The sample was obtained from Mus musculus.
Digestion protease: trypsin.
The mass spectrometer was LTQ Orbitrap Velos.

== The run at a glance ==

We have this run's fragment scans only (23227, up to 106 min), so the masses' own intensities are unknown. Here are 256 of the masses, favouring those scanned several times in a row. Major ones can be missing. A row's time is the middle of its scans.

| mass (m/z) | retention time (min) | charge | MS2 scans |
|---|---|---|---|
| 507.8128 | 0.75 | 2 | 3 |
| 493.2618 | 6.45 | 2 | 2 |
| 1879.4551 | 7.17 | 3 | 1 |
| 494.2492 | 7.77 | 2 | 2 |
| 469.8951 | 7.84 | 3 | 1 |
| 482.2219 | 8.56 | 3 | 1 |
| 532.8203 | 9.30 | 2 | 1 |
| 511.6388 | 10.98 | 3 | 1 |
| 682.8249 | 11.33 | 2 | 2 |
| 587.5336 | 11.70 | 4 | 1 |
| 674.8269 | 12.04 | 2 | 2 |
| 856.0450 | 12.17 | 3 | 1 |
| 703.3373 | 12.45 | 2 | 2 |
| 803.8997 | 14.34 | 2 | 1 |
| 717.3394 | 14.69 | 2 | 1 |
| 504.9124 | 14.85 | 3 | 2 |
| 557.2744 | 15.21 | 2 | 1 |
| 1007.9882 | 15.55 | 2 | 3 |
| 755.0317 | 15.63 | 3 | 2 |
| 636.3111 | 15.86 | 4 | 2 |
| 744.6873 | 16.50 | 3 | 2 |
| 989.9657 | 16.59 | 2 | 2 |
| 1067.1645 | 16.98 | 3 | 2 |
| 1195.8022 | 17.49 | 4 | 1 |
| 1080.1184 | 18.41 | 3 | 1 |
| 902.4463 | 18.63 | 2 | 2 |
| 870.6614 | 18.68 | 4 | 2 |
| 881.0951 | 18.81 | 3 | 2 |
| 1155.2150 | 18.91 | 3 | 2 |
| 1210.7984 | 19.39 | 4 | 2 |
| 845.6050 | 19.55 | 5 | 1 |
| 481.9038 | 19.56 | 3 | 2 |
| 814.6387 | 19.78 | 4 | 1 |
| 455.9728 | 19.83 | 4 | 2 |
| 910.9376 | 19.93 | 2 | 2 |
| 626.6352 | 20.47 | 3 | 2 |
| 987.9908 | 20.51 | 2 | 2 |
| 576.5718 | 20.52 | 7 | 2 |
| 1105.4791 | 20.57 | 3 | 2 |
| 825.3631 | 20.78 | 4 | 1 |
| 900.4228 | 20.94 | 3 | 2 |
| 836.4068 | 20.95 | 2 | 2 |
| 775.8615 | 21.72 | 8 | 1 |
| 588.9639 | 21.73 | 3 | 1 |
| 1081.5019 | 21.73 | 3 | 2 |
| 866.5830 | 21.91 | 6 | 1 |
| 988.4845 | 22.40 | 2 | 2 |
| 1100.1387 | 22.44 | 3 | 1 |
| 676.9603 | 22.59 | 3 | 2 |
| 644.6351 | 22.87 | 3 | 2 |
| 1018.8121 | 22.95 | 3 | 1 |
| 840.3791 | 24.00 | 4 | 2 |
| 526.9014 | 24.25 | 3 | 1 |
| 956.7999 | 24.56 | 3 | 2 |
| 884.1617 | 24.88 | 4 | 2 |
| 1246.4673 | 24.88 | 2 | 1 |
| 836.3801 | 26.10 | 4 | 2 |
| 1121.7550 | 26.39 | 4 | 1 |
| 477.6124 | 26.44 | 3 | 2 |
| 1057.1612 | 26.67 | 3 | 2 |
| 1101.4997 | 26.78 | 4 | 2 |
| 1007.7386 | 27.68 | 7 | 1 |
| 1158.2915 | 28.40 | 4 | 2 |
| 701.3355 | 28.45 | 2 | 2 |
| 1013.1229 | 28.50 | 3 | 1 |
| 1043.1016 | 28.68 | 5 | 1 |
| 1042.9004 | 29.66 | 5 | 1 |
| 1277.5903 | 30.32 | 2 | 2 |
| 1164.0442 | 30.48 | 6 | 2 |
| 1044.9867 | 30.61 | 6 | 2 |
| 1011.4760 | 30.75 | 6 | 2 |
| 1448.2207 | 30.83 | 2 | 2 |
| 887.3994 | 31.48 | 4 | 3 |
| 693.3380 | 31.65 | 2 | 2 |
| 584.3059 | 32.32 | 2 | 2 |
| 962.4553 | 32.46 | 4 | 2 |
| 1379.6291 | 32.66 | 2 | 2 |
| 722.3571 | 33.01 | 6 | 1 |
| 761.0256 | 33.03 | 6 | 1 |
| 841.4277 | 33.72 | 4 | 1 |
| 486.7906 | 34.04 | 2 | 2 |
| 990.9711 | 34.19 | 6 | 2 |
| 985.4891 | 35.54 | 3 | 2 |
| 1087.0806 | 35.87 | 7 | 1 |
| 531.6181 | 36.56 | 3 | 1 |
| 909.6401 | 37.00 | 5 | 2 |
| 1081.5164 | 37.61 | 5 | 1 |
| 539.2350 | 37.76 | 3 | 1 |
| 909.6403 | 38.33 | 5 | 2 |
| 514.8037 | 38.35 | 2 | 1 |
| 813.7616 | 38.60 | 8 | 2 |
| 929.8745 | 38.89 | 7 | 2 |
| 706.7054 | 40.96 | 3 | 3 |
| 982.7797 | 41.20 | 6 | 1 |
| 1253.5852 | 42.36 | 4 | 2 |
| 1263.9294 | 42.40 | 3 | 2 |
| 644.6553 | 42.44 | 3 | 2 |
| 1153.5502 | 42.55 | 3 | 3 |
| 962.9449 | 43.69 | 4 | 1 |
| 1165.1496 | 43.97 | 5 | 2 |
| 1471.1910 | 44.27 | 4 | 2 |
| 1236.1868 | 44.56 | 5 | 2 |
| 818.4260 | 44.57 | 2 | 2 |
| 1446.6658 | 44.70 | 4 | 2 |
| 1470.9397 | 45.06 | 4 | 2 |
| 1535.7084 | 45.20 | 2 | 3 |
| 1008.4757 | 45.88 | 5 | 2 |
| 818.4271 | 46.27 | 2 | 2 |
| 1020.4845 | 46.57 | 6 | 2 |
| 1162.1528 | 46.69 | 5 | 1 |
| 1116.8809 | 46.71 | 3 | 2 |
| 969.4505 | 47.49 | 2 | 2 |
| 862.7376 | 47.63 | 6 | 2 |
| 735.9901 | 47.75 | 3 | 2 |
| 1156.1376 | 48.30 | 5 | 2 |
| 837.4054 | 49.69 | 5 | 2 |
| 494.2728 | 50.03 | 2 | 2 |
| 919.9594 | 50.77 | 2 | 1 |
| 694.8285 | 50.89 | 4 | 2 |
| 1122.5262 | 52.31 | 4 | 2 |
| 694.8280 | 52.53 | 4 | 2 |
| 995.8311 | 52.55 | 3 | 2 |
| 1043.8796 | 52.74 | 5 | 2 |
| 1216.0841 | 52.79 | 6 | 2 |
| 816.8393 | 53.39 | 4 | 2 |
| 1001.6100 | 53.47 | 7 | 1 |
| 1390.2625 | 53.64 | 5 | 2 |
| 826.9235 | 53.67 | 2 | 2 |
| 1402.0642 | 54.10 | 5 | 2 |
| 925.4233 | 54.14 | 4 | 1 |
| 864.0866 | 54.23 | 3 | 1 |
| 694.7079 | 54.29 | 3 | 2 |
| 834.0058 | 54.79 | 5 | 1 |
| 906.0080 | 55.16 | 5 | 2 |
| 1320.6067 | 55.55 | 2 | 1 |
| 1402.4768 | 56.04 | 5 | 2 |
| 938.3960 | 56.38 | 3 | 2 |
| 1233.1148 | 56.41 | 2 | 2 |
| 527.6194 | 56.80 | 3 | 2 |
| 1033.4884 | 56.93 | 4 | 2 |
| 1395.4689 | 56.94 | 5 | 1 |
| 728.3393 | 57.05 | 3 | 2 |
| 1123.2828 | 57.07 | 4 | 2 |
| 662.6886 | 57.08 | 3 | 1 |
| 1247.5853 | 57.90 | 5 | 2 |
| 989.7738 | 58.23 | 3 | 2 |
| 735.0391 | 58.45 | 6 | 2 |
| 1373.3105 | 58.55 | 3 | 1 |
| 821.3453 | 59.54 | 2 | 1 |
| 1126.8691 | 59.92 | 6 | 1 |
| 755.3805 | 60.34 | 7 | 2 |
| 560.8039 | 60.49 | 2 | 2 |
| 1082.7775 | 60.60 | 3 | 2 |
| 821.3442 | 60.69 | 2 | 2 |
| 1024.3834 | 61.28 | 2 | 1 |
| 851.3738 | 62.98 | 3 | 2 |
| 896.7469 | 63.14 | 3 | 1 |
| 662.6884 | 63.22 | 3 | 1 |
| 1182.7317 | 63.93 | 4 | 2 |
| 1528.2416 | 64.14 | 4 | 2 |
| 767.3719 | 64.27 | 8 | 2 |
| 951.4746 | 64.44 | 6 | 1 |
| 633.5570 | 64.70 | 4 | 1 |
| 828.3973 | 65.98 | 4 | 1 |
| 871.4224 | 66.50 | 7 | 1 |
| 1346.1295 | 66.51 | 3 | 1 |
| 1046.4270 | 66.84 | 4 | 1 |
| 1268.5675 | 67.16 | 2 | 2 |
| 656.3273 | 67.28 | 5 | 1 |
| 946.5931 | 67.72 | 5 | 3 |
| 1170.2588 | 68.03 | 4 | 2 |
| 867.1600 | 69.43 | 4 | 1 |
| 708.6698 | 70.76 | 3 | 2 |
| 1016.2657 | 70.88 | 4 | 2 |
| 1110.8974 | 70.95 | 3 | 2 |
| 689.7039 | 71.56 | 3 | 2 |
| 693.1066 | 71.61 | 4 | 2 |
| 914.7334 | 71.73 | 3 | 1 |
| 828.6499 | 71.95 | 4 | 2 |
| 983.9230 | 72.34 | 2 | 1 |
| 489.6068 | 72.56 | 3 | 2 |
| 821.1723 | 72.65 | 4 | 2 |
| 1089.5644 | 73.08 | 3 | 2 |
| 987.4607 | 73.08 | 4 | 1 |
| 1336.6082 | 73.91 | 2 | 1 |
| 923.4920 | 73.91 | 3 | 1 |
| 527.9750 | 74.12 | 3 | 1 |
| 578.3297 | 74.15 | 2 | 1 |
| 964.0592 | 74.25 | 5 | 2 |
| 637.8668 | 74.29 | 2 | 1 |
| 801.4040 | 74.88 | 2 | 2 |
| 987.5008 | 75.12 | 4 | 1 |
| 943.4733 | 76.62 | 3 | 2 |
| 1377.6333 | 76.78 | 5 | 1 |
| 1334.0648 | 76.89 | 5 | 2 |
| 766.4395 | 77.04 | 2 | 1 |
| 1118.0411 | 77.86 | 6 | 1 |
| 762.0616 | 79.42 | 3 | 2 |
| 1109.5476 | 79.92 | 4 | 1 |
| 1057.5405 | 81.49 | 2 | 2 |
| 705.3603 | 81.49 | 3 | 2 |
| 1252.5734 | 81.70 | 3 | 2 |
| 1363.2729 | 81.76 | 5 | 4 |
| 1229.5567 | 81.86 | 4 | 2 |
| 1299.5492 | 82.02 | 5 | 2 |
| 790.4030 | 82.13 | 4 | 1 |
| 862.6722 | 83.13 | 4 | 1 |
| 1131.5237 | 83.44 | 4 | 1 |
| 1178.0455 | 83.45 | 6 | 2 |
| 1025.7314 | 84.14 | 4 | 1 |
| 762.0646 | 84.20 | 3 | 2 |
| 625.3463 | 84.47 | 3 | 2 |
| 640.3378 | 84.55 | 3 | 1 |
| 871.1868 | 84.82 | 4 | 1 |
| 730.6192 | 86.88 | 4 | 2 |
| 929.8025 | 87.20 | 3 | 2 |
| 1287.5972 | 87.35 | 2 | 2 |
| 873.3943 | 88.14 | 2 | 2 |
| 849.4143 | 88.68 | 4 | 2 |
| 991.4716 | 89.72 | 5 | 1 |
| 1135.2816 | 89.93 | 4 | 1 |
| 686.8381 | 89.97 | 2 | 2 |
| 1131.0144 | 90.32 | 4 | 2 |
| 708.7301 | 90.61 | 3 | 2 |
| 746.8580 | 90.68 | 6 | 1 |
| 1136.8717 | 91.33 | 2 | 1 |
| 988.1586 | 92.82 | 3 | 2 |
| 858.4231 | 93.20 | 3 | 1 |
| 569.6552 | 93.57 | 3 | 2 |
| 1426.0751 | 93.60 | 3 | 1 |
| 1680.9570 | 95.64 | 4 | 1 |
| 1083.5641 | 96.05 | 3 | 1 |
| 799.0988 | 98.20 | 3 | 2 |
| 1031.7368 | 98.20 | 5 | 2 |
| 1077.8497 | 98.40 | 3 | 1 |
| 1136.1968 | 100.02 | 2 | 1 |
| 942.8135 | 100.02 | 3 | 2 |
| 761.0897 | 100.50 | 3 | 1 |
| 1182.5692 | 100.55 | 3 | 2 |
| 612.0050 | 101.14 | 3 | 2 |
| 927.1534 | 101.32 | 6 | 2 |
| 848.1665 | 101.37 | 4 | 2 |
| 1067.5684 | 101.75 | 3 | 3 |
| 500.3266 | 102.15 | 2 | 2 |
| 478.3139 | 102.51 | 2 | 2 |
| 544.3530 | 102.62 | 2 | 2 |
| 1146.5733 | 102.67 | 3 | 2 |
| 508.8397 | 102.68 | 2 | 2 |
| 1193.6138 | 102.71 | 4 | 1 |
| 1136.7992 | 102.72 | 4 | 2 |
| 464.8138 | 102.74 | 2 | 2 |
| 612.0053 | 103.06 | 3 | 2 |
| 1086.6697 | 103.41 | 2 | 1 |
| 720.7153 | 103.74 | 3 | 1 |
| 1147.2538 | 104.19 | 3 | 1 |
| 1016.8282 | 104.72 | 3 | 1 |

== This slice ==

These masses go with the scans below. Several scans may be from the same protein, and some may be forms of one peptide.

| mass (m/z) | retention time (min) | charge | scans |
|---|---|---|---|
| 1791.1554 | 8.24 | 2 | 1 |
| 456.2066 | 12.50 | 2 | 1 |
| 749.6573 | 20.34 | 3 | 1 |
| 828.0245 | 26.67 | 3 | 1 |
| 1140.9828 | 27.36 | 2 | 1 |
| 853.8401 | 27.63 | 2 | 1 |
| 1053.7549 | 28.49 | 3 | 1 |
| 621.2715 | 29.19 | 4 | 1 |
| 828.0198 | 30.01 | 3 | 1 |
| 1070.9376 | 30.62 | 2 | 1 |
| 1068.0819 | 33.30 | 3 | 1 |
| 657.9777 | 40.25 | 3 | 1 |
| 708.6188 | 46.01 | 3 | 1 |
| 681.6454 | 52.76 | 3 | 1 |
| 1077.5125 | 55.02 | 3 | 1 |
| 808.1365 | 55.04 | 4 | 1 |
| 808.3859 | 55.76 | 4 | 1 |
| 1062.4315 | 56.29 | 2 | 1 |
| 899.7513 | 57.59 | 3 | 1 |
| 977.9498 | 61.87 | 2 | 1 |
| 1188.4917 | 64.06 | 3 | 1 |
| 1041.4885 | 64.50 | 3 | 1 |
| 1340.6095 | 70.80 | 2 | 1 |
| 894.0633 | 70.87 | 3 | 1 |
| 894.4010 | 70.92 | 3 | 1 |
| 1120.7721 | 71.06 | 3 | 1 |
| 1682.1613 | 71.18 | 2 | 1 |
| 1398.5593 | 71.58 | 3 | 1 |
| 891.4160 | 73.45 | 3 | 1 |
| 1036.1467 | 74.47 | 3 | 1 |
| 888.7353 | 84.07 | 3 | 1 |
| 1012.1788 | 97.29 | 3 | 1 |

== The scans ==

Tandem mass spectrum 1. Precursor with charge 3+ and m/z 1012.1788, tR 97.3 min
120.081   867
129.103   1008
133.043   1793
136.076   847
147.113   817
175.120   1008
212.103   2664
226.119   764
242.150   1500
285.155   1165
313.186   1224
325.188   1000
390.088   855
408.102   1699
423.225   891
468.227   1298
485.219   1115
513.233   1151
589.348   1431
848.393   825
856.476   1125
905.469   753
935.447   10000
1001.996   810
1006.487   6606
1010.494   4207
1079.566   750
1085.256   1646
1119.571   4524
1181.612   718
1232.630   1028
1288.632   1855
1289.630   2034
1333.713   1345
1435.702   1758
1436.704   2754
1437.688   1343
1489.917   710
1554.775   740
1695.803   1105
Peak assignments:
147.11  y1
423.23  y3
935.45  y8
468.23  y8++
1006.49  y9
1119.57  y10
1333.71  y12
242.15  b3
313.19  b4
1554.78  b17
129.10  y1-H2O
285.16  GLN internal
513.23  PTNEA internal
120.08  immonium F
Putative IDs: {"AAVAASGLNTVLEGDGQFTLLAPTNEAFEK": 0.90}
Source protein: Transforming growth factor-beta-induced protein ig-h3 (Tgfbi, P82198)

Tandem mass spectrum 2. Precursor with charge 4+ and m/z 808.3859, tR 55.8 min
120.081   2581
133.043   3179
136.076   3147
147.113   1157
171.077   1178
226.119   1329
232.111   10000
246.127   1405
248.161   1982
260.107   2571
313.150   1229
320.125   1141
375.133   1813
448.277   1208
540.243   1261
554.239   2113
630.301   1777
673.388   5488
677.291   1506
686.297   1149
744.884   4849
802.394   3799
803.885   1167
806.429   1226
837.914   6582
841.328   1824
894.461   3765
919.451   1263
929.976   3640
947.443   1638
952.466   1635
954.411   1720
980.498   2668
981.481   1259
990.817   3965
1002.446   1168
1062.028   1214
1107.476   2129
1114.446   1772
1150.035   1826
Peak assignments:
147.11  y1
248.16  y2
448.28  y4
673.39  y6
744.88  y13++
802.39  y14++
837.91  y15++
894.46  y16++
929.98  y17++
980.50  y18++
1062.03  y19++
919.45  y24+++
952.47  y25+++
990.82  y26+++
260.11  b2
375.13  b3
630.30  b5
947.44  b8
1107.48  b9
554.24  b9++
686.30  b11++
677.29  b11-H2O++
133.04  a1
232.11  a2
803.89  prec-NH3++++
226.12  PQ internal
313.15  PQS internal
136.08  immonium Y
Putative IDs: {"C(cam)VDVRPGYC(cam)YTALAN(deam)GRC(cam)SNQLPQSITK via the M+1 peak": 0.90}
Source protein: Fibrillin-1 (Fbn1, Q61554)

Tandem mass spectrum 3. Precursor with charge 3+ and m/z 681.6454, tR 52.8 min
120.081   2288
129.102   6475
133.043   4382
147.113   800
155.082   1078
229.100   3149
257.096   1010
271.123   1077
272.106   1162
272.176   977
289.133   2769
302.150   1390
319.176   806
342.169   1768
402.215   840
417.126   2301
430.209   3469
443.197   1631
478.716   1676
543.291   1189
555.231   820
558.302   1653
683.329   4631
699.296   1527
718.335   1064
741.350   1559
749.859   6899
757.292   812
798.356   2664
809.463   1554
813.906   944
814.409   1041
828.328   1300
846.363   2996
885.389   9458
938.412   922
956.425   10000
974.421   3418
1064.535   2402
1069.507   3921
Peak assignments:
147.11  y1
683.33  y5
342.17  y5++
798.36  y6
885.39  y7
443.20  y7++
956.43  y8
478.72  y8++
1069.51  y9
749.86  y13++
813.91  y14++
257.10  b2
417.13  b3
699.30  b6
846.36  b7
974.42  b8
129.10  y1-H2O
289.13  y2-H2O
938.41  y8-H2O
741.35  y13-NH3++
229.10  a2
155.08  PG internal
302.15  PGF internal
402.22  IC(cam)K internal
430.21  PGFQ internal
543.29  PGFQL internal
120.08  immonium F
133.04  immonium C(cam)
814.41  y14++ 13C
Putative IDs: {"C(pyrocam)IC(cam)KPGFQLASDGRYC(cam)K": 0.75, "something unlisted": 0.25}
Source protein: Fibrillin-1 (Fbn1, Q61554), if the peptide is right

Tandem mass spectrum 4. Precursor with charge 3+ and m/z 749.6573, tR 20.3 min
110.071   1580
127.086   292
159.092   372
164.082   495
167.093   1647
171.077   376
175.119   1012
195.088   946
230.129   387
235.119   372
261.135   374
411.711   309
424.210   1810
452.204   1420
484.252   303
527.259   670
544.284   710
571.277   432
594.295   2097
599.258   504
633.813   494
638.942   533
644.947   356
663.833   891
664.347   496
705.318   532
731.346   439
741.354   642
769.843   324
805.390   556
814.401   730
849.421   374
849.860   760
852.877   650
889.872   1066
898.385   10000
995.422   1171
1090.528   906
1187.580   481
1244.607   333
Peak assignments:
175.12  y1
411.71  y6++
705.32  y11++
769.84  y12++
849.86  y13++
898.39  y14++
644.95  y15+++
995.42  y16++
452.20  b4
571.28  y4-NH3
805.39  y6-NH3
889.87  y14-NH3++
230.13  a2
424.21  a4
167.09  GH-CO internal
195.09  GH internal
235.12  HP internal
110.07  immonium H
159.09  immonium W
Putative IDs: {"AWGHPC(cam)EMC(cam)PAQPHPC(cam)RR": 0.90}
Source protein: Fibrillin-1 (Fbn1, Q61554)

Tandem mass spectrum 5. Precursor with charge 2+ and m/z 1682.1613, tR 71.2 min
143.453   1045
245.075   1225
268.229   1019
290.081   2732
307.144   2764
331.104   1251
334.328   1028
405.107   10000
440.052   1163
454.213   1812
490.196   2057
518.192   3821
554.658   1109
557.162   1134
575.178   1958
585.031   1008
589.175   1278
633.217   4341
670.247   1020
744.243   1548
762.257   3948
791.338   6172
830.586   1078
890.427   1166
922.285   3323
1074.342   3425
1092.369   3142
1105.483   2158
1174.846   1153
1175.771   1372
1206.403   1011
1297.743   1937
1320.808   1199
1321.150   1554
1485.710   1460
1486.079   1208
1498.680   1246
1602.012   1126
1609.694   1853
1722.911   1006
Peak assignments:
307.14  y2
454.21  y3
791.34  y6
290.08  b2
405.11  b3
518.19  b4
633.22  b5
762.26  b6
922.29  b7
744.24  b6-H2O
1092.37  b9-H2O
490.20  a4
245.08  ED internal
Putative IDs: {"C(cam)EDIDEC(cam)STIPGVC(cam)DGGEC(cam)TNTVSSYFC(cam)K via the M+3 peak": 0.85, "something unlisted": 0.15}
Source protein: Fibrillin-1 (Fbn1, Q61554)

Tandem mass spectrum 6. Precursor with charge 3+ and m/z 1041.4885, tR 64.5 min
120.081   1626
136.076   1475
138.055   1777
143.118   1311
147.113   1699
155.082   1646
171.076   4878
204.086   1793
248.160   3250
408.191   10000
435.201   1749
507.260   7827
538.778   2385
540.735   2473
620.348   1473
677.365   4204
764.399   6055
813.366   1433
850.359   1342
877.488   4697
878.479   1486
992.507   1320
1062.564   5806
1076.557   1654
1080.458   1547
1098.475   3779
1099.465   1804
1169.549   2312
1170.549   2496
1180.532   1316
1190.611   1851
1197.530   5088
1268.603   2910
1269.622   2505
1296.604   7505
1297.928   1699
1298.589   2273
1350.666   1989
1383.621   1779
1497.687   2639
Peak assignments:
147.11  y1
248.16  y2
408.19  y3
507.26  y4
620.35  y5
677.37  y6
764.40  y7
877.49  y8
1062.56  y10
1190.61  y11
1350.67  y12
435.20  b3
850.36  b7
1098.48  b9
1197.53  b10
1296.60  b11
1383.62  b12
1497.69  b13
813.37  b14++
1080.46  b9-H2O
540.74  b9-H2O++
1180.53  b10-NH3
1268.60  a11
155.08  GP internal
120.08  immonium F
136.08  immonium Y
Putative IDs: {"DYRTGPC(cam)FTVVSNQM(ox)C(cam)QGQLSGIVC(cam)TK": 0.90}
Source protein: Fibrillin-1 (Fbn1, Q61554)

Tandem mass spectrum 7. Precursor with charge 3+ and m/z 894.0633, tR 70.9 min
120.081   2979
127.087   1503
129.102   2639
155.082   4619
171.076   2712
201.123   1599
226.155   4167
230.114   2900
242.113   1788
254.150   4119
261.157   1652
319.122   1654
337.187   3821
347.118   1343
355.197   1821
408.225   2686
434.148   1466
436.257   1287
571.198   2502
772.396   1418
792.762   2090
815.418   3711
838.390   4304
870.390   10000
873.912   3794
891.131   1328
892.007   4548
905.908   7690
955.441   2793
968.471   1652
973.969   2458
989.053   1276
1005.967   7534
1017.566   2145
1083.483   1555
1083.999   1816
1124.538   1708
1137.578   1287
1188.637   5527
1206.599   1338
Peak assignments:
261.16  y2
408.23  y3
1206.60  y10
905.91  y15++
955.44  y16++
1005.97  y17++
1084.00  y19++
571.20  b5
870.39  b8
129.10  y1-H2O
873.91  y15-CH4SO++
973.97  y17-CH4SO++
242.11  SPG internal
254.15  PGV internal
355.20  PGVT internal
120.08  immonium F
Putative IDs: {"C(pyrocam)WSPGVTVAPEM(ox)C(cam)PIRSTEDFNK": 0.25, "C(pyrocam)WSPGVTVAP(ox)EMC(cam)PIRSTEDFNK": 0.10, "something unlisted": 0.65}
Source protein: Fibrillin-1 (Fbn1, Q61554), if the peptide is right

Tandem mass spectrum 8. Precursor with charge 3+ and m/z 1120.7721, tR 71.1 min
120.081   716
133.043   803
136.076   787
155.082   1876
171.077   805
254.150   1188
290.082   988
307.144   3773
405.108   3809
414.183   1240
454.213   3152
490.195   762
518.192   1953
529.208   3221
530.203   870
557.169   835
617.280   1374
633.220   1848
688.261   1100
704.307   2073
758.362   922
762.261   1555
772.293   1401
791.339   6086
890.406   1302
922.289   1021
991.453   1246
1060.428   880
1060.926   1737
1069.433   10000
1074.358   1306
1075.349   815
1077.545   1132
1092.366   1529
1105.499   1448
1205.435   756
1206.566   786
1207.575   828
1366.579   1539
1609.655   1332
Peak assignments:
307.14  y2
454.21  y3
617.28  y4
704.31  y5
791.34  y6
890.41  y7
991.45  y8
1105.50  y9
1366.58  y11
1609.66  y14
1069.43  y19++
290.08  b2
405.11  b3
518.19  b4
633.22  b5
762.26  b6
922.29  b7
1060.43  y19-H2O++
1060.93  y19-NH3++
1092.37  b9-H2O
1205.44  b10-H2O
133.04  a1
490.20  a4
155.08  PG internal
254.15  PGV internal
414.18  PGVC(cam) internal
529.21  PGVC(cam)D internal
120.08  immonium F
136.08  immonium Y
Putative IDs: {"C(cam)EDIDEC(cam)STIPGVC(cam)DGGEC(cam)TNTVSSYFC(cam)K": 0.99}
Source protein: Fibrillin-1 (Fbn1, Q61554)

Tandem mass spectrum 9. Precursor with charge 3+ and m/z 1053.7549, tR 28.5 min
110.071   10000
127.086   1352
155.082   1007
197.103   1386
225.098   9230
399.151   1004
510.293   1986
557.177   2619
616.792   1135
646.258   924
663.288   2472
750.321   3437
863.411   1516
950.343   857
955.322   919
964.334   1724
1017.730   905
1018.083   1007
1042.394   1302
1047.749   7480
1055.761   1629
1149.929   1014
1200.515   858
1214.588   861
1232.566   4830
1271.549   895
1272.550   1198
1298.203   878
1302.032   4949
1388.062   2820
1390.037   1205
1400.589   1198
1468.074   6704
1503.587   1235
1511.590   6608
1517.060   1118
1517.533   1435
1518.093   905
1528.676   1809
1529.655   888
Peak assignments:
663.29  y6
750.32  y7
863.41  y8
1232.57  y12
616.79  y12++
1302.03  y23++
1388.06  y25++
1468.07  y26++
1511.59  y27++
225.10  b2
557.18  b5
964.33  b16++
646.26  y6-NH3
197.10  a2
1047.75  prec-H2O+++
110.07  immonium H
Putative IDs: {"HSC(cam)GDGFC(cam)SRPNMC(cam)TC(cam)PSGQISPSC(cam)GSR": 0.90}
Source protein: Fibrillin-1 (Fbn1, Q61554)

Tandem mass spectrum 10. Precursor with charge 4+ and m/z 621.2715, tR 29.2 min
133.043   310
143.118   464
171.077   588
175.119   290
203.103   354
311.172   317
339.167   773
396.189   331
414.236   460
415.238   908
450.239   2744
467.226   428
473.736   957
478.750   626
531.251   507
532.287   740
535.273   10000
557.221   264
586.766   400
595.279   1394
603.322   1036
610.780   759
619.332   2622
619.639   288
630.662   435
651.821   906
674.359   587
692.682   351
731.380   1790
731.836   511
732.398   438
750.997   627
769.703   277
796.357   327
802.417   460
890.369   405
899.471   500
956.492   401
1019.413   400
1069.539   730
Peak assignments:
175.12  y1
473.74  y8++
531.25  y9++
595.28  y10++
651.82  y11++
731.84  y12++
796.36  y13++
751.00  y18+++
890.37  b7
1019.41  b8
586.77  y10-NH3++
203.10  a2
133.04  immonium C(cam)
Putative IDs: {"TEC(cam)RDIDEC(cam)LQN(deam)GRIC(cam)NNGR via the M+1 peak": 0.85, "something unlisted": 0.15}
Source protein: Fibrillin-1 (Fbn1, Q61554)

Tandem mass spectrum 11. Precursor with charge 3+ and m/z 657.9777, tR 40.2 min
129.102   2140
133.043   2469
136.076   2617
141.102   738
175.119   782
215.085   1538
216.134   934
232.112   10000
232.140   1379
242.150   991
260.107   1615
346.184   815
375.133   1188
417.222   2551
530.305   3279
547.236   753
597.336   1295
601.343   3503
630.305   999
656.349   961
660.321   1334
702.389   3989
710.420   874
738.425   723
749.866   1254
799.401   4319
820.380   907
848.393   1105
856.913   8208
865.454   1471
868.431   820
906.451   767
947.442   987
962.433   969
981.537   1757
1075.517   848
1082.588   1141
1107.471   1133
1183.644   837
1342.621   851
Peak assignments:
175.12  y1
232.14  y2
346.18  y3
417.22  y4
530.31  y5
601.34  y6
702.39  y7
865.45  y8
1342.62  y12
749.87  y13++
799.40  y14++
856.91  y15++
906.45  y16++
260.11  b2
375.13  b3
630.31  b5
947.44  b8
1107.47  b9
848.39  y15-NH3++
133.04  a1
232.11  a2
136.08  immonium Y
Putative IDs: {"C(cam)VDVRPGYC(cam)YTALANGR": 0.99}
Source protein: Fibrillin-1 (Fbn1, Q61554)

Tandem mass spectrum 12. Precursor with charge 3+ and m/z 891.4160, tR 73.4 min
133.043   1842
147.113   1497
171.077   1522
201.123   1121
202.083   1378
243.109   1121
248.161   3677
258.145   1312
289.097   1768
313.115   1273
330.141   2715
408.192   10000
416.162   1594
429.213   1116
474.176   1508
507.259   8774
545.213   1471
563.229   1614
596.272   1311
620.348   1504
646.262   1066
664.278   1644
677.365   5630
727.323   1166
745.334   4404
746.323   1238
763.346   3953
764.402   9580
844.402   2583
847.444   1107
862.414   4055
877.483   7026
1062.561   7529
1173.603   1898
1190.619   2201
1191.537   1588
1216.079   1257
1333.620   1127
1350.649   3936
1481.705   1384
Compared with scan 6, this peptide measures about 450.22 Da lighter. Recurring here: scan 6's y4, y5, y6, y7, y8, y10, y11 and y12.
Peak assignments:
147.11  y1
248.16  y2
408.19  y3
507.26  y4
620.35  y5
677.37  y6
764.40  y7
877.48  y8
1062.56  y10
1190.62  y11
1350.65  y12
1481.71  y13
416.16  b4
563.23  b5
664.28  b6
763.35  b7
862.41  b8
1191.54  b11
1173.60  y11-NH3
1333.62  y12-NH3
545.21  b5-H2O
646.26  b6-H2O
745.33  b7-H2O
844.40  b8-H2O
201.12  TV internal
202.08  SN internal
243.11  NQ internal
258.15  LSG internal
289.10  C(cam)Q internal
330.14  SNQ internal
429.21  VSNQ internal
474.18  C(cam)QGQ internal
133.04  immonium C(cam)
Putative IDs: {"TGPC(cam)FTVVSNQMC(cam)QGQLSGIVC(cam)TK": 0.99}
Source protein: Fibrillin-1 (Fbn1, Q61554)

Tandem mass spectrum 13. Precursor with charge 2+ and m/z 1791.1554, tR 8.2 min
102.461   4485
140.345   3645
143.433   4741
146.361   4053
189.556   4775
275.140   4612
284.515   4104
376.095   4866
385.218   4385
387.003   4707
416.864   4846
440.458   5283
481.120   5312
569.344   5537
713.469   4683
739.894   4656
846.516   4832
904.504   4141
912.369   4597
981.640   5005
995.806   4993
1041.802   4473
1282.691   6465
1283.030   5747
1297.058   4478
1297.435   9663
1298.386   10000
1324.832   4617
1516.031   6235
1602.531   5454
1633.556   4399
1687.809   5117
Peak assignments: no ion series assigned
Putative IDs: no confident match

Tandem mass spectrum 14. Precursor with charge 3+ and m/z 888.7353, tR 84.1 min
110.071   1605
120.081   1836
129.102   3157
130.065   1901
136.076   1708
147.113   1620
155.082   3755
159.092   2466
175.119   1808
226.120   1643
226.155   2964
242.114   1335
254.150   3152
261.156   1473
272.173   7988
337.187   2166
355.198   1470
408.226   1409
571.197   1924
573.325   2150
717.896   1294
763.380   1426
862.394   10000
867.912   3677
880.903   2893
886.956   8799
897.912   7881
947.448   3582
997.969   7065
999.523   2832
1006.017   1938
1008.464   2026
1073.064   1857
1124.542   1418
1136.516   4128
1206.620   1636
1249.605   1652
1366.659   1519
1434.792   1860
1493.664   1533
Peak assignments:
147.11  y1
261.16  y2
408.23  y3
1206.62  y10
862.39  y14++
897.91  y15++
947.45  y16++
997.97  y17++
1124.54  y20++
571.20  b5
129.10  y1-H2O
242.11  SPG internal
254.15  PGV internal
355.20  PGVT internal
120.08  immonium F
159.09  immonium W
Putative IDs: {"C(pyrocam)WSPGVTVAPEMC(cam)PIRSTEDFNK": 0.70, "something unlisted": 0.30}
Source protein: Fibrillin-1 (Fbn1, Q61554), if the peptide is right

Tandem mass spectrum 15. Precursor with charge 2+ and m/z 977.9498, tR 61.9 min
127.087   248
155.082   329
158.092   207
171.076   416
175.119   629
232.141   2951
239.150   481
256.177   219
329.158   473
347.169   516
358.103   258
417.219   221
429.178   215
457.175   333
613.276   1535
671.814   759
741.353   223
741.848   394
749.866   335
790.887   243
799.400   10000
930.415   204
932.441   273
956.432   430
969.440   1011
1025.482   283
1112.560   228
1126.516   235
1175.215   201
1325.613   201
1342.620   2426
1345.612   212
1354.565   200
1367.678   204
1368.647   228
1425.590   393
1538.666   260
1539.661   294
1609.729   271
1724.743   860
Relative to scan 11, this peptide measures about 17.03 Da lighter. Recurring here: that scan's y1, y2, y4, y12, y13++ and y14++. Shifted by that mass: scan 11's b3 to 358.10, b5 to 613.28, b8 to 930.42.
Peak assignments:
175.12  y1
232.14  y2
417.22  y4
1025.48  y9
1342.62  y12
671.81  y12++
749.87  y13++
799.40  y14++
358.10  b3
457.18  b4
613.28  b5
930.42  b8
1354.57  b11
1425.59  b12
1538.67  b13
1609.73  b14
158.09  y1-NH3
329.16  y3-NH3
741.35  y13-NH3++
790.89  y14-NH3++
429.18  a4
969.44  prec-NH3++
127.09  PG-CO internal
155.08  PG internal
256.18  VR internal
741.85  y13-NH3++ 13C
1539.66  b13 13C
Putative IDs: {"C(pyrocam)VDVRPGYC(cam)YTALANGR": 0.70, "something unlisted": 0.30}
Source protein: Fibrillin-1 (Fbn1, Q61554), if the peptide is right

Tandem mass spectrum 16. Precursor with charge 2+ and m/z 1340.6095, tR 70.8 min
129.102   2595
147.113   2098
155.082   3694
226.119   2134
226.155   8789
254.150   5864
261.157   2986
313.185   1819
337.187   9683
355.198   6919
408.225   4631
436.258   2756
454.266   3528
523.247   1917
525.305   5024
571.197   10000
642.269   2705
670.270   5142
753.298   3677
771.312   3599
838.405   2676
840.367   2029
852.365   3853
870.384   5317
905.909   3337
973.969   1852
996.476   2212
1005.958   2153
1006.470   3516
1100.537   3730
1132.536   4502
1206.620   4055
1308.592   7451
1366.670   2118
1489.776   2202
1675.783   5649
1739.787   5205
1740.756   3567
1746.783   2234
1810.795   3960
Peak assignments:
147.11  y1
261.16  y2
408.23  y3
523.25  y4
840.37  y7
996.48  y8
1206.62  y10
1739.79  y14
1810.80  y15
905.91  y15++
1005.96  y17++
1132.54  y20++
571.20  b5
670.27  b6
771.31  b7
870.38  b8
129.10  y1-H2O
1675.78  y14-CH4SO
973.97  y17-CH4SO++
1100.54  y20-CH4SO++
753.30  b7-H2O
852.37  b8-H2O
642.27  a6
1308.59  prec-CH4SO++
155.08  PG internal
254.15  PGV internal
355.20  PGVT internal
454.27  PGVTV internal
525.31  PGVTVA internal
Putative IDs: {"C(pyrocam)WSPGVTVAPEM(ox)C(cam)PIRSTEDFNK": 0.25, "C(pyrocam)WSPGVTVAP(ox)EMC(cam)PIRSTEDFNK": 0.15, "something unlisted": 0.60}
Source protein: Fibrillin-1 (Fbn1, Q61554), if the peptide is right

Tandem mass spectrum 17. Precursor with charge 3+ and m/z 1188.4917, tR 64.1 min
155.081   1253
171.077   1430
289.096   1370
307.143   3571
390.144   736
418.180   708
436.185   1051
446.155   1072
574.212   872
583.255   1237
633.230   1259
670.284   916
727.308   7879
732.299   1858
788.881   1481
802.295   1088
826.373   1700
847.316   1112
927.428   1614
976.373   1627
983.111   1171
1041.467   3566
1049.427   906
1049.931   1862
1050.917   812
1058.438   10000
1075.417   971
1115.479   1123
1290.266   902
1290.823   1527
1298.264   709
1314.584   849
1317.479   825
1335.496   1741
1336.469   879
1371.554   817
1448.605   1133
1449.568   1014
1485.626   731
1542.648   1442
Peak assignments:
307.14  y2
436.19  y3
583.26  y4
670.28  y5
727.31  y6
826.37  y7
927.43  y8
1041.47  y9
1314.58  y11
1058.44  y19++
390.14  b4
633.23  b6
732.30  b7
976.37  b9
1335.50  b12
418.18  y3-H2O
1049.43  y19-H2O++
1049.93  y19-NH3++
1317.48  b12-H2O
155.08  PG internal
289.10  C(cam)Q internal
446.16  PGMC(cam) internal
574.21  PGMC(cam)Q internal
Putative IDs: {"TGAC(cam)QDVDEC(cam)QAIPGMC(cam)QGGNC(cam)INTVGSFEC(cam)K": 0.99}
Source protein: Fibrillin-1 (Fbn1, Q61554)

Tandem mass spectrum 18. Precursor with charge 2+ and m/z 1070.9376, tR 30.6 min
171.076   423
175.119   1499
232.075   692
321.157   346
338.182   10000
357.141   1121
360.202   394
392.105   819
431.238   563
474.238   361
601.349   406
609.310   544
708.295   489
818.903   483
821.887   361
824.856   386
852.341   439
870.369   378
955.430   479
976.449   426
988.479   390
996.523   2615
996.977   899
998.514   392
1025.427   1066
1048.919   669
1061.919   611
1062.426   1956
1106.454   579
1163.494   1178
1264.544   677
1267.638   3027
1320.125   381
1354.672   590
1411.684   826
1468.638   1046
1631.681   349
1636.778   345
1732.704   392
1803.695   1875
Peak assignments:
175.12  y1
338.18  y2
609.31  y4
824.86  y13++
232.08  b2
392.11  b3
1803.70  b15
321.16  y2-NH3
1163.49  y9-NH3
1264.54  y10-NH3
1468.64  y12-NH3
1631.68  y13-NH3
1061.92  prec-H2O++
1062.43  prec-NH3++
Putative IDs: {"C(cam)AC(cam)TYGFTGPQC(cam)ERDYR": 0.90}
Source protein: Fibrillin-1 (Fbn1, Q61554)

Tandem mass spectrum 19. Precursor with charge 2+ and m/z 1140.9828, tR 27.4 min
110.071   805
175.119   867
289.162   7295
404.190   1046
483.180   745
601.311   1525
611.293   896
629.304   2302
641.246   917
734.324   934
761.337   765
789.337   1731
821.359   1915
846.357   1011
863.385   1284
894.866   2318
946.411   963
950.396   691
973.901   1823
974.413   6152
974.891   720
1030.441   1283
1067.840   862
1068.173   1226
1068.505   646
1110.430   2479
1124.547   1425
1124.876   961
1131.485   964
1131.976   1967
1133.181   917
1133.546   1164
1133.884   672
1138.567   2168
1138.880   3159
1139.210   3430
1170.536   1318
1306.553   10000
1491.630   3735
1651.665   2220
Peak assignments:
175.12  y1
289.16  y3
404.19  y4
734.32  y7
821.36  y8
950.40  y9
1110.43  y10
1306.55  y12
1491.63  y14
1651.67  y15
894.87  y16++
973.90  y18++
1030.44  y19++
629.30  b6
789.34  b7
846.36  b8
974.41  b9
1170.54  b11
611.29  b6-H2O
601.31  a6
761.34  a7
1131.49  prec-H2O++
1131.98  prec-NH3++
483.18  HC(cam)GQ internal
110.07  immonium H
Putative IDs: {"GYIGTHC(cam)GQPVC(cam)ESGC(cam)LN(deam)GGR via the M+1 peak": 0.90}
Source protein: Fibrillin-1 (Fbn1, Q61554)

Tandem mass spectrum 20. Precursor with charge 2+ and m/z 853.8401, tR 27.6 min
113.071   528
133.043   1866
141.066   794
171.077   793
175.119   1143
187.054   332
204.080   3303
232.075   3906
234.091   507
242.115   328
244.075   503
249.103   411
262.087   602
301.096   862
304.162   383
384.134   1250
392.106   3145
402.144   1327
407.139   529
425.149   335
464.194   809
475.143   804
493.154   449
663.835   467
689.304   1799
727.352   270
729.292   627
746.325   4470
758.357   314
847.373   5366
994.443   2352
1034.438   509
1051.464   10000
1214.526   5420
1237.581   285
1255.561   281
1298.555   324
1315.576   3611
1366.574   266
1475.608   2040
Compared with scan 18, the neutral mass is about 434.19 Da lighter. The peaks in common include scan 18's b2, b3 and y1.
Peak assignments:
175.12  y1
304.16  y2
464.19  y3
689.30  y5
746.33  y6
847.37  y7
994.44  y8
1051.46  y9
1214.53  y10
1315.58  y11
1475.61  y12
232.08  b2
392.11  b3
493.15  b4
1034.44  y9-NH3
1298.56  y11-NH3
475.14  b4-H2O
133.04  a1
204.08  a2
234.09  C(cam)T-CO internal
244.08  C(cam)T-H2O internal
262.09  C(cam)T internal
407.14  C(cam)TY-H2O internal
425.15  C(cam)TY internal
Putative IDs: {"C(cam)AC(cam)TYGFTGPQC(cam)ER": 0.99}
Source protein: Fibrillin-1 (Fbn1, Q61554)

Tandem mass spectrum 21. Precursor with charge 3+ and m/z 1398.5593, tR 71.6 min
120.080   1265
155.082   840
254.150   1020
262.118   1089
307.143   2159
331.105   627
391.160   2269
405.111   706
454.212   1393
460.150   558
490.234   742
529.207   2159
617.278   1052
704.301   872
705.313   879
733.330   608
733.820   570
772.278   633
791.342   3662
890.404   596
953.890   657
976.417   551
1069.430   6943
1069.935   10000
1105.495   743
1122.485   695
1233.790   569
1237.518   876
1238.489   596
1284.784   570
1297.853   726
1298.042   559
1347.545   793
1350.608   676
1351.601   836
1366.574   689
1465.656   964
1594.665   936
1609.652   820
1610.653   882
Peak assignments:
307.14  y2
454.21  y3
617.28  y4
704.30  y5
791.34  y6
890.40  y7
1105.50  y9
1366.57  y11
1609.65  y14
1069.43  y19++
262.12  b2
391.16  b3
490.23  b4
705.31  b6
1122.49  b9
1237.52  b10
1350.61  b11
1594.67  b13
976.42  b8-NH3
155.08  PG internal
254.15  PGV internal
529.21  PGVC(cam)D internal
120.08  immonium F
1069.94  y19++ 13C
1351.60  b11 13C
1610.65  y14 13C
Putative IDs: {"FNEVSQKC(cam)EDIDEC(cam)STIPGVC(cam)DGGEC(cam)TNTVSSYFC(cam)K via the M+1 peak": 0.70, "something unlisted": 0.30}
Source protein: Fibrillin-1 (Fbn1, Q61554), if the peptide is right

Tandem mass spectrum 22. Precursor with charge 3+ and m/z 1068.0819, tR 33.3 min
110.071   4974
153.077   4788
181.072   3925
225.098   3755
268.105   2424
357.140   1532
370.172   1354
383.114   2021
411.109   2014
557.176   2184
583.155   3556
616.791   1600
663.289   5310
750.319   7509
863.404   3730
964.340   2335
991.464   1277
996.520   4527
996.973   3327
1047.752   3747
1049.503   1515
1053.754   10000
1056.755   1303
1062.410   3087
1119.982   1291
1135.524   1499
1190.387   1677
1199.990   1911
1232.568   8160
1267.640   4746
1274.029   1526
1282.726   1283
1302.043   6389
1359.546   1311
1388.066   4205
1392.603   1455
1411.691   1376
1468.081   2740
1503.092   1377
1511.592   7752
Relative to scan 9, this peptide measures about 42.98 Da heavier. The peaks in common include that scan's y7, y8, y12, y12++, y23++, y25++, y26++ and y27++.
Peak assignments:
663.29  y6
750.32  y7
863.40  y8
991.46  y9
1135.52  y11
1232.57  y12
616.79  y12++
1392.60  y13
1119.98  y20++
1199.99  y21++
1302.04  y23++
1359.55  y24++
1388.07  y25++
1468.08  y26++
1511.59  y27++
181.07  b1
268.11  b2
1503.09  y27-NH3++
153.08  a1
1062.41  prec-NH3+++
370.17  PSGQ internal
110.07  immonium H
Putative IDs: {"(carb)-HSC(cam)GDGFC(cam)SRPNMC(cam)TC(cam)PSGQISPSC(cam)GSR": 0.85, "something unlisted": 0.15}
Source protein: Fibrillin-1 (Fbn1, Q61554)

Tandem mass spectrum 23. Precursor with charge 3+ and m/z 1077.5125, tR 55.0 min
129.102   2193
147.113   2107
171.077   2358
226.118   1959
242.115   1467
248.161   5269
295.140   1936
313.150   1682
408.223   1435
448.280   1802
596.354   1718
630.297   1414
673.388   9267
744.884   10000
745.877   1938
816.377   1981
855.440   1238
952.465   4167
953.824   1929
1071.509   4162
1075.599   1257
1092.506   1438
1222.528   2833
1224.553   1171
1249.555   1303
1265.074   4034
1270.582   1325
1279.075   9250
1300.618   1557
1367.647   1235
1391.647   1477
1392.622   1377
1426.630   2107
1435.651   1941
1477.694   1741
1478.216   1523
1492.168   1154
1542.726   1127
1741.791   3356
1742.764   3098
Peak assignments:
147.11  y1
248.16  y2
448.28  y4
673.39  y6
744.88  y13++
1300.62  y23++
952.47  y25+++
630.30  b5
1741.79  b15
1222.53  b21++
1279.08  b22++
1391.65  b24++
129.10  y1-H2O
1426.63  b25-NH3++
1071.51  prec-NH3+++
226.12  PQ internal
295.14  PQS-H2O internal
313.15  PQS internal
Putative IDs: {"C(cam)VDVRPGYC(cam)YTALAN(deam)GRC(cam)SNQLPQSITK via the M+1 peak": 0.90}
Source protein: Fibrillin-1 (Fbn1, Q61554)

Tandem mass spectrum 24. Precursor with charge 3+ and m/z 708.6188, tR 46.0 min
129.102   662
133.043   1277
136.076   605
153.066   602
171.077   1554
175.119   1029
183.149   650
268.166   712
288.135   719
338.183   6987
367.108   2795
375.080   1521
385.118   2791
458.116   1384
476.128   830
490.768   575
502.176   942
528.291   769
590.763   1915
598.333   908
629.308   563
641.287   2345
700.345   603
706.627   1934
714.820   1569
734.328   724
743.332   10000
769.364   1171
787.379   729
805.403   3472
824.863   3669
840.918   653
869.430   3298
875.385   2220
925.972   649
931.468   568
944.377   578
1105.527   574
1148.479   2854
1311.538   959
Relative to scan 18, this peptide measures about 17.03 Da lighter. Recurring here: that scan's y1, y2 and y13++. Moved by the same mass: that scan's b3 to 375.08.
Peak assignments:
175.12  y1
338.18  y2
590.76  y9++
641.29  y10++
714.82  y11++
743.33  y12++
824.86  y13++
875.39  y14++
375.08  b3
476.13  b4
734.33  y12-H2O++
458.12  b4-H2O
133.04  immonium C(cam)
136.08  immonium Y
Putative IDs: {"C(pyrocam)AC(cam)TYGFTGPQC(cam)ERDYR": 0.75, "something unlisted": 0.25}
Source protein: Fibrillin-1 (Fbn1, Q61554), if the peptide is right

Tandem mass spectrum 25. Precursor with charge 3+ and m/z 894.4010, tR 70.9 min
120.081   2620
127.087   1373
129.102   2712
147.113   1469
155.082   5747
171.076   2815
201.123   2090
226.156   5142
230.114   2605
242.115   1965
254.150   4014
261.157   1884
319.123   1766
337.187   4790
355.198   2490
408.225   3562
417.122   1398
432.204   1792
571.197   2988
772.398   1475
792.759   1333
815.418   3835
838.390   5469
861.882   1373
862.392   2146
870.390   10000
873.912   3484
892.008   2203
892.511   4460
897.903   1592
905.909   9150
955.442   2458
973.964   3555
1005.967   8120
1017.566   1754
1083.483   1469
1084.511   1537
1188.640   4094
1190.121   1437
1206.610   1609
Peak assignments:
147.11  y1
261.16  y2
408.23  y3
1206.61  y10
862.39  y14++
897.90  y15++
129.10  y1-H2O
319.12  a2
120.08  immonium F
Putative IDs: {"C(cam)WSPGVTVAPEMC(cam)PIRSTEDFNK": 0.90}
Source protein: Fibrillin-1 (Fbn1, Q61554)

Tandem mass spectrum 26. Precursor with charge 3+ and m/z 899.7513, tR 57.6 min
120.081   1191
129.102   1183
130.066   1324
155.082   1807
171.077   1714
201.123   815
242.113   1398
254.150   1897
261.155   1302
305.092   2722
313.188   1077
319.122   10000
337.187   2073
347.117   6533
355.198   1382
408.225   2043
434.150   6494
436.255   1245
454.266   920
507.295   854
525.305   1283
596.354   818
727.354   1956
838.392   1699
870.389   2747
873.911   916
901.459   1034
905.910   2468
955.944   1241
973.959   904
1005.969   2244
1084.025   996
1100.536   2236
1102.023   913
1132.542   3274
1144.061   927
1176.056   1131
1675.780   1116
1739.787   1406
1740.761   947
Compared with scan 25, the neutral mass is about 16.05 Da heavier. The peaks in common include that scan's y2 and y3. Moved by the same mass, divided by the ion's charge: that scan's y15++ to 905.91.
Peak assignments:
261.16  y2
408.23  y3
1739.79  y14
870.39  y14++
905.91  y15++
1005.97  y17++
1132.54  y20++
1176.06  y21++
347.12  b2
434.15  b3
129.10  y1-H2O
1675.78  y14-CH4SO
838.39  y14-CH4SO++
873.91  y15-CH4SO++
1100.54  y20-CH4SO++
1144.06  y21-CH4SO++
319.12  a2
155.08  PG internal
201.12  VT internal
242.11  SPG internal
254.15  PGV internal
355.20  PGVT internal
454.27  PGVTV internal
525.31  PGVTVA internal
120.08  immonium F
Putative IDs: {"C(cam)WSPGVTVAPEM(ox)C(cam)PIRSTEDFNK": 0.90}
Source protein: Fibrillin-1 (Fbn1, Q61554)

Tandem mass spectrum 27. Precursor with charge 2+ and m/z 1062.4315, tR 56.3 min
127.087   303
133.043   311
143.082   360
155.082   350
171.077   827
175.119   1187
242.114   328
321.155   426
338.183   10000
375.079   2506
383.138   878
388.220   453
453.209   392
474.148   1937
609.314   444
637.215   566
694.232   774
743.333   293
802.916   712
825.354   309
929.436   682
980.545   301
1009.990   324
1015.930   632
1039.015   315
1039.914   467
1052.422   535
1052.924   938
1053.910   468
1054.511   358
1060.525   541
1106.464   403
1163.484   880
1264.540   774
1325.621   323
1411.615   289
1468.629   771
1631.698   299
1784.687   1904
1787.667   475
Peak assignments: no ion series assigned
Putative IDs: no confident match

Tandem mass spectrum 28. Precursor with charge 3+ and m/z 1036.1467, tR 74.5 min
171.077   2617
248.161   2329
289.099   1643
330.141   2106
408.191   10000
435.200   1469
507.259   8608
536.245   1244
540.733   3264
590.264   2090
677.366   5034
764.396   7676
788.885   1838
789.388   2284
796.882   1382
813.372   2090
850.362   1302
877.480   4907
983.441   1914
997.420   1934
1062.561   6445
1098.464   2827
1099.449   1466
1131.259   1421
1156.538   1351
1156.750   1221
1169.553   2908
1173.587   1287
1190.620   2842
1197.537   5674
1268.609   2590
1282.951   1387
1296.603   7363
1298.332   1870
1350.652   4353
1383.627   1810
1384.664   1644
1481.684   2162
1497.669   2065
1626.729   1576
Compared with scan 6, this peptide measures about 16.03 Da lighter. Recurring here: that scan's y3, y4, y6, y7, y8, y10, y11 and y12.
Peak assignments:
248.16  y2
408.19  y3
507.26  y4
677.37  y6
764.40  y7
877.48  y8
1062.56  y10
1190.62  y11
1350.65  y12
1481.68  y13
435.20  b3
536.25  b4
997.42  b8
1098.46  b9
1197.54  b10
1296.60  b11
1383.63  b12
1497.67  b13
813.37  b14++
1173.59  y11-NH3
540.73  b9-H2O++
590.26  b10-H2O++
1268.61  a11
289.10  C(cam)Q internal
330.14  SNQ internal
Putative IDs: {"DYRTGPC(cam)FTVVSNQMC(cam)QGQLSGIVC(cam)TK": 0.99}
Source protein: Fibrillin-1 (Fbn1, Q61554)

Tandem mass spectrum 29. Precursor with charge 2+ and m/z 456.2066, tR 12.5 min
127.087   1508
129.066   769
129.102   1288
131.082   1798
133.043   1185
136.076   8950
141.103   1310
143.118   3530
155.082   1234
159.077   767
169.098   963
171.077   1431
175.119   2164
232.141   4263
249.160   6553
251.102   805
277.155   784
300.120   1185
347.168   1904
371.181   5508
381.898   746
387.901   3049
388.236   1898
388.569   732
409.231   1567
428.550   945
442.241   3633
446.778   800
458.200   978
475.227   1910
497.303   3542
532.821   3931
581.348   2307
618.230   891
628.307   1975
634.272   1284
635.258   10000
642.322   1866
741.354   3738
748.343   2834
Peak assignments:
175.12  y1
232.14  y2
347.17  y3
475.23  y4
635.26  y5
748.34  y6
277.16  b2
458.20  y4-NH3
618.23  y5-NH3
249.16  a2
133.04  immonium C(cam)
136.08  immonium Y
Putative IDs: {"YLC(cam)QN(deam)GR": 0.99}
Source protein: Fibrillin-1 (Fbn1, Q61554)

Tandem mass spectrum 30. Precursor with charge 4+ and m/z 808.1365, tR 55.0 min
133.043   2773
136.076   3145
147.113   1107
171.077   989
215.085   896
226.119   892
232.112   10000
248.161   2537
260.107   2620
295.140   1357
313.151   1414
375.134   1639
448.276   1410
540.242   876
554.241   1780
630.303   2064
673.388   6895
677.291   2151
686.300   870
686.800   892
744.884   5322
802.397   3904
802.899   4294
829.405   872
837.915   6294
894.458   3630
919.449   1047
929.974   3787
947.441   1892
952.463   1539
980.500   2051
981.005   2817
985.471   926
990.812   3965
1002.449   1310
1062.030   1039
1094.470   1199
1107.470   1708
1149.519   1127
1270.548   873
Against scan 11, the neutral mass is about 1257.61 Da heavier. Recurring here: scan 11's b2, b3, b5, b8 and b9.
Peak assignments:
147.11  y1
248.16  y2
448.28  y4
673.39  y6
744.88  y13++
802.40  y14++
837.92  y15++
894.46  y16++
929.97  y17++
980.50  y18++
1062.03  y19++
919.45  y24+++
952.46  y25+++
990.81  y26+++
260.11  b2
375.13  b3
630.30  b5
947.44  b8
1107.47  b9
554.24  b9++
686.30  b11++
829.41  y15-NH3++
677.29  b11-H2O++
133.04  a1
232.11  a2
226.12  PQ internal
295.14  PQS-H2O internal
313.15  PQS internal
136.08  immonium Y
686.80  b11++ 13C
802.90  y14++ 13C
981.01  y18++ 13C
Putative IDs: {"C(cam)VDVRPGYC(cam)YTALAN(deam)GRC(cam)SNQLPQSITK": 0.95}
Source protein: Fibrillin-1 (Fbn1, Q61554)

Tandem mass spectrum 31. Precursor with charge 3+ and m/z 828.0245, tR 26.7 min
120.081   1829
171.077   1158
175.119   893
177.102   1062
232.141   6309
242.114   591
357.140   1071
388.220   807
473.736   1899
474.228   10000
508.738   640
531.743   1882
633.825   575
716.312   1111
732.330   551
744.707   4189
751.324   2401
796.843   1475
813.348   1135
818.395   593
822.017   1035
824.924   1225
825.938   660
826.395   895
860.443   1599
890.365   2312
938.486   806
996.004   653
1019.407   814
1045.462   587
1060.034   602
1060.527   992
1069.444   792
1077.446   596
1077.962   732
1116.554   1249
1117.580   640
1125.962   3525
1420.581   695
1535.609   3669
Peak assignments:
175.12  y1
232.14  y2
474.23  y8++
531.74  y9++
732.33  y12++
796.84  y13++
751.32  y18+++
890.37  b7
1019.41  b8
1420.58  b11
1535.61  b12
1125.96  b18++
822.02  prec-H2O+++
Putative IDs: {"TEC(cam)RDIDEC(cam)LQN(deam)GRIC(cam)NN(deam)GR": 0.85, "something unlisted": 0.15}
Source protein: Fibrillin-1 (Fbn1, Q61554)

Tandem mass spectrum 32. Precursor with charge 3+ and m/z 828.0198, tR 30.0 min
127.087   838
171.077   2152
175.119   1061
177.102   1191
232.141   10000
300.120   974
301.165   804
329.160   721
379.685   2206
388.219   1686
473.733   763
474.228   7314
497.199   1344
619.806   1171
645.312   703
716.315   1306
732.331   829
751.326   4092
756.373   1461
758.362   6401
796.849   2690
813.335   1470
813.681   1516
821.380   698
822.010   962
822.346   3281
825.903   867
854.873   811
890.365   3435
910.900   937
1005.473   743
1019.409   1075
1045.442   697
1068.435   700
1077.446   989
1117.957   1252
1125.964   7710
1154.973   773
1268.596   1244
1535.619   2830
The same precursor as scan 31, but 3 min later. Shared peaks include scan 31's b12, b18++, y1, y2, y8++, y12++, y13++ and y18+++.
Peak assignments:
175.12  y1
232.14  y2
474.23  y8++
732.33  y12++
796.85  y13++
910.90  y15++
751.33  y18+++
890.37  b7
1019.41  b8
1535.62  b12
1125.96  b18++
329.16  y3-H2O
1045.44  y9-NH3
1117.96  y18-NH3++
822.01  prec-H2O+++
822.35  prec-NH3+++
Putative IDs: {"TEC(cam)RDIDEC(cam)LQN(deam)GRIC(cam)NN(deam)GR": 0.90}
Source protein: Fibrillin-1 (Fbn1, Q61554)

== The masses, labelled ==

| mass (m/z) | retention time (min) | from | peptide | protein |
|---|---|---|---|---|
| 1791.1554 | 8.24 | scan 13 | unknown | - |
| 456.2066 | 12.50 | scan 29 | YLC(cam)QN(deam)GR | Fbn1 |
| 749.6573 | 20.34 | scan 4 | AWGHPC(cam)EMC(cam)PAQPHPC(cam)RR | Fbn1 |
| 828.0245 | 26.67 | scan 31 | TEC(cam)RDIDEC(cam)LQN(deam)GRIC(cam)NN(deam)GR | Fbn1 |
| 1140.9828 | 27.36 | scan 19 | GYIGTHC(cam)GQPVC(cam)ESGC(cam)LN(deam)GGR via the M+1 peak | Fbn1 |
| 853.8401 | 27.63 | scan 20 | C(cam)AC(cam)TYGFTGPQC(cam)ER | Fbn1 |
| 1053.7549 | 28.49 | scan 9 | HSC(cam)GDGFC(cam)SRPNMC(cam)TC(cam)PSGQISPSC(cam)GSR | Fbn1 |
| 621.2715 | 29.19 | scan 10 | TEC(cam)RDIDEC(cam)LQN(deam)GRIC(cam)NNGR via the M+1 peak | Fbn1 |
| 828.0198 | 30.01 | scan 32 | TEC(cam)RDIDEC(cam)LQN(deam)GRIC(cam)NN(deam)GR | Fbn1 |
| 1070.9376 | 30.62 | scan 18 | C(cam)AC(cam)TYGFTGPQC(cam)ERDYR | Fbn1 |
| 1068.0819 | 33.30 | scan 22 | (carb)-HSC(cam)GDGFC(cam)SRPNMC(cam)TC(cam)PSGQISPSC(cam)GSR | Fbn1 |
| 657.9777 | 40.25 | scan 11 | C(cam)VDVRPGYC(cam)YTALANGR | Fbn1 |
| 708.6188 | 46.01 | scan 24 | C(pyrocam)AC(cam)TYGFTGPQC(cam)ERDYR (uncertain) | Fbn1, if the peptide is right |
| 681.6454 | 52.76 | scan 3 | C(pyrocam)IC(cam)KPGFQLASDGRYC(cam)K (uncertain) | Fbn1, if the peptide is right |
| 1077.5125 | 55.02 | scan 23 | C(cam)VDVRPGYC(cam)YTALAN(deam)GRC(cam)SNQLPQSITK via the M+1 peak | Fbn1 |
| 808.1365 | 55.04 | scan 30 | C(cam)VDVRPGYC(cam)YTALAN(deam)GRC(cam)SNQLPQSITK | Fbn1 |
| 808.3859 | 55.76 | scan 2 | C(cam)VDVRPGYC(cam)YTALAN(deam)GRC(cam)SNQLPQSITK via the M+1 peak | Fbn1 |
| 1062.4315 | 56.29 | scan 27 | unknown | - |
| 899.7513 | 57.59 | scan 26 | C(cam)WSPGVTVAPEM(ox)C(cam)PIRSTEDFNK | Fbn1 |
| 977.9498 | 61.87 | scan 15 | C(pyrocam)VDVRPGYC(cam)YTALANGR (uncertain) | Fbn1, if the peptide is right |
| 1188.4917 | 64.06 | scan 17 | TGAC(cam)QDVDEC(cam)QAIPGMC(cam)QGGNC(cam)INTVGSFEC(cam)K | Fbn1 |
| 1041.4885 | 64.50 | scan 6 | DYRTGPC(cam)FTVVSNQM(ox)C(cam)QGQLSGIVC(cam)TK | Fbn1 |
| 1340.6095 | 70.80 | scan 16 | C(pyrocam)WSPGVTVAPEM(ox)C(cam)PIRSTEDFNK (only a guess) | Fbn1, if the peptide is right |
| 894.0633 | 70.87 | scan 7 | C(pyrocam)WSPGVTVAPEM(ox)C(cam)PIRSTEDFNK (only a guess) | Fbn1, if the peptide is right |
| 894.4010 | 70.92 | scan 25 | C(cam)WSPGVTVAPEMC(cam)PIRSTEDFNK | Fbn1 |
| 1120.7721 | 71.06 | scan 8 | C(cam)EDIDEC(cam)STIPGVC(cam)DGGEC(cam)TNTVSSYFC(cam)K | Fbn1 |
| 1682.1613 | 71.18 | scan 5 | C(cam)EDIDEC(cam)STIPGVC(cam)DGGEC(cam)TNTVSSYFC(cam)K via the M+3 peak | Fbn1 |
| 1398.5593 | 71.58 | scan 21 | FNEVSQKC(cam)EDIDEC(cam)STIPGVC(cam)DGGEC(cam)TNTVSSYFC(cam)K via the M+1 peak (uncertain) | Fbn1, if the peptide is right |
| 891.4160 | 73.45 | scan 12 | TGPC(cam)FTVVSNQMC(cam)QGQLSGIVC(cam)TK | Fbn1 |
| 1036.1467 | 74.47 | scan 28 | DYRTGPC(cam)FTVVSNQMC(cam)QGQLSGIVC(cam)TK | Fbn1 |
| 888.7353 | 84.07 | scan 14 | C(pyrocam)WSPGVTVAPEMC(cam)PIRSTEDFNK (uncertain) | Fbn1, if the peptide is right |
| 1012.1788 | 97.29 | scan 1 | AAVAASGLNTVLEGDGQFTLLAPTNEAFEK | Tgfbi |

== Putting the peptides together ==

- Scans 2, 4, 5, 6, 8, 9, 10, 11, 12, 17, 18, 19, 20, 22, 23, 25, 26, 28, 29, 30, 31 and 32: 14 peptides of Fibrillin-1 (Fbn1, Q61554). These scans cover residues 87-114, 139-159, 166-206, 216-233, 241-272, 286-314, 328-355, 365-387, 460-466 and 528-547 of its 2873 residues. Scans 3, 7, 14, 15, 16, 21 and 24 may belong here too.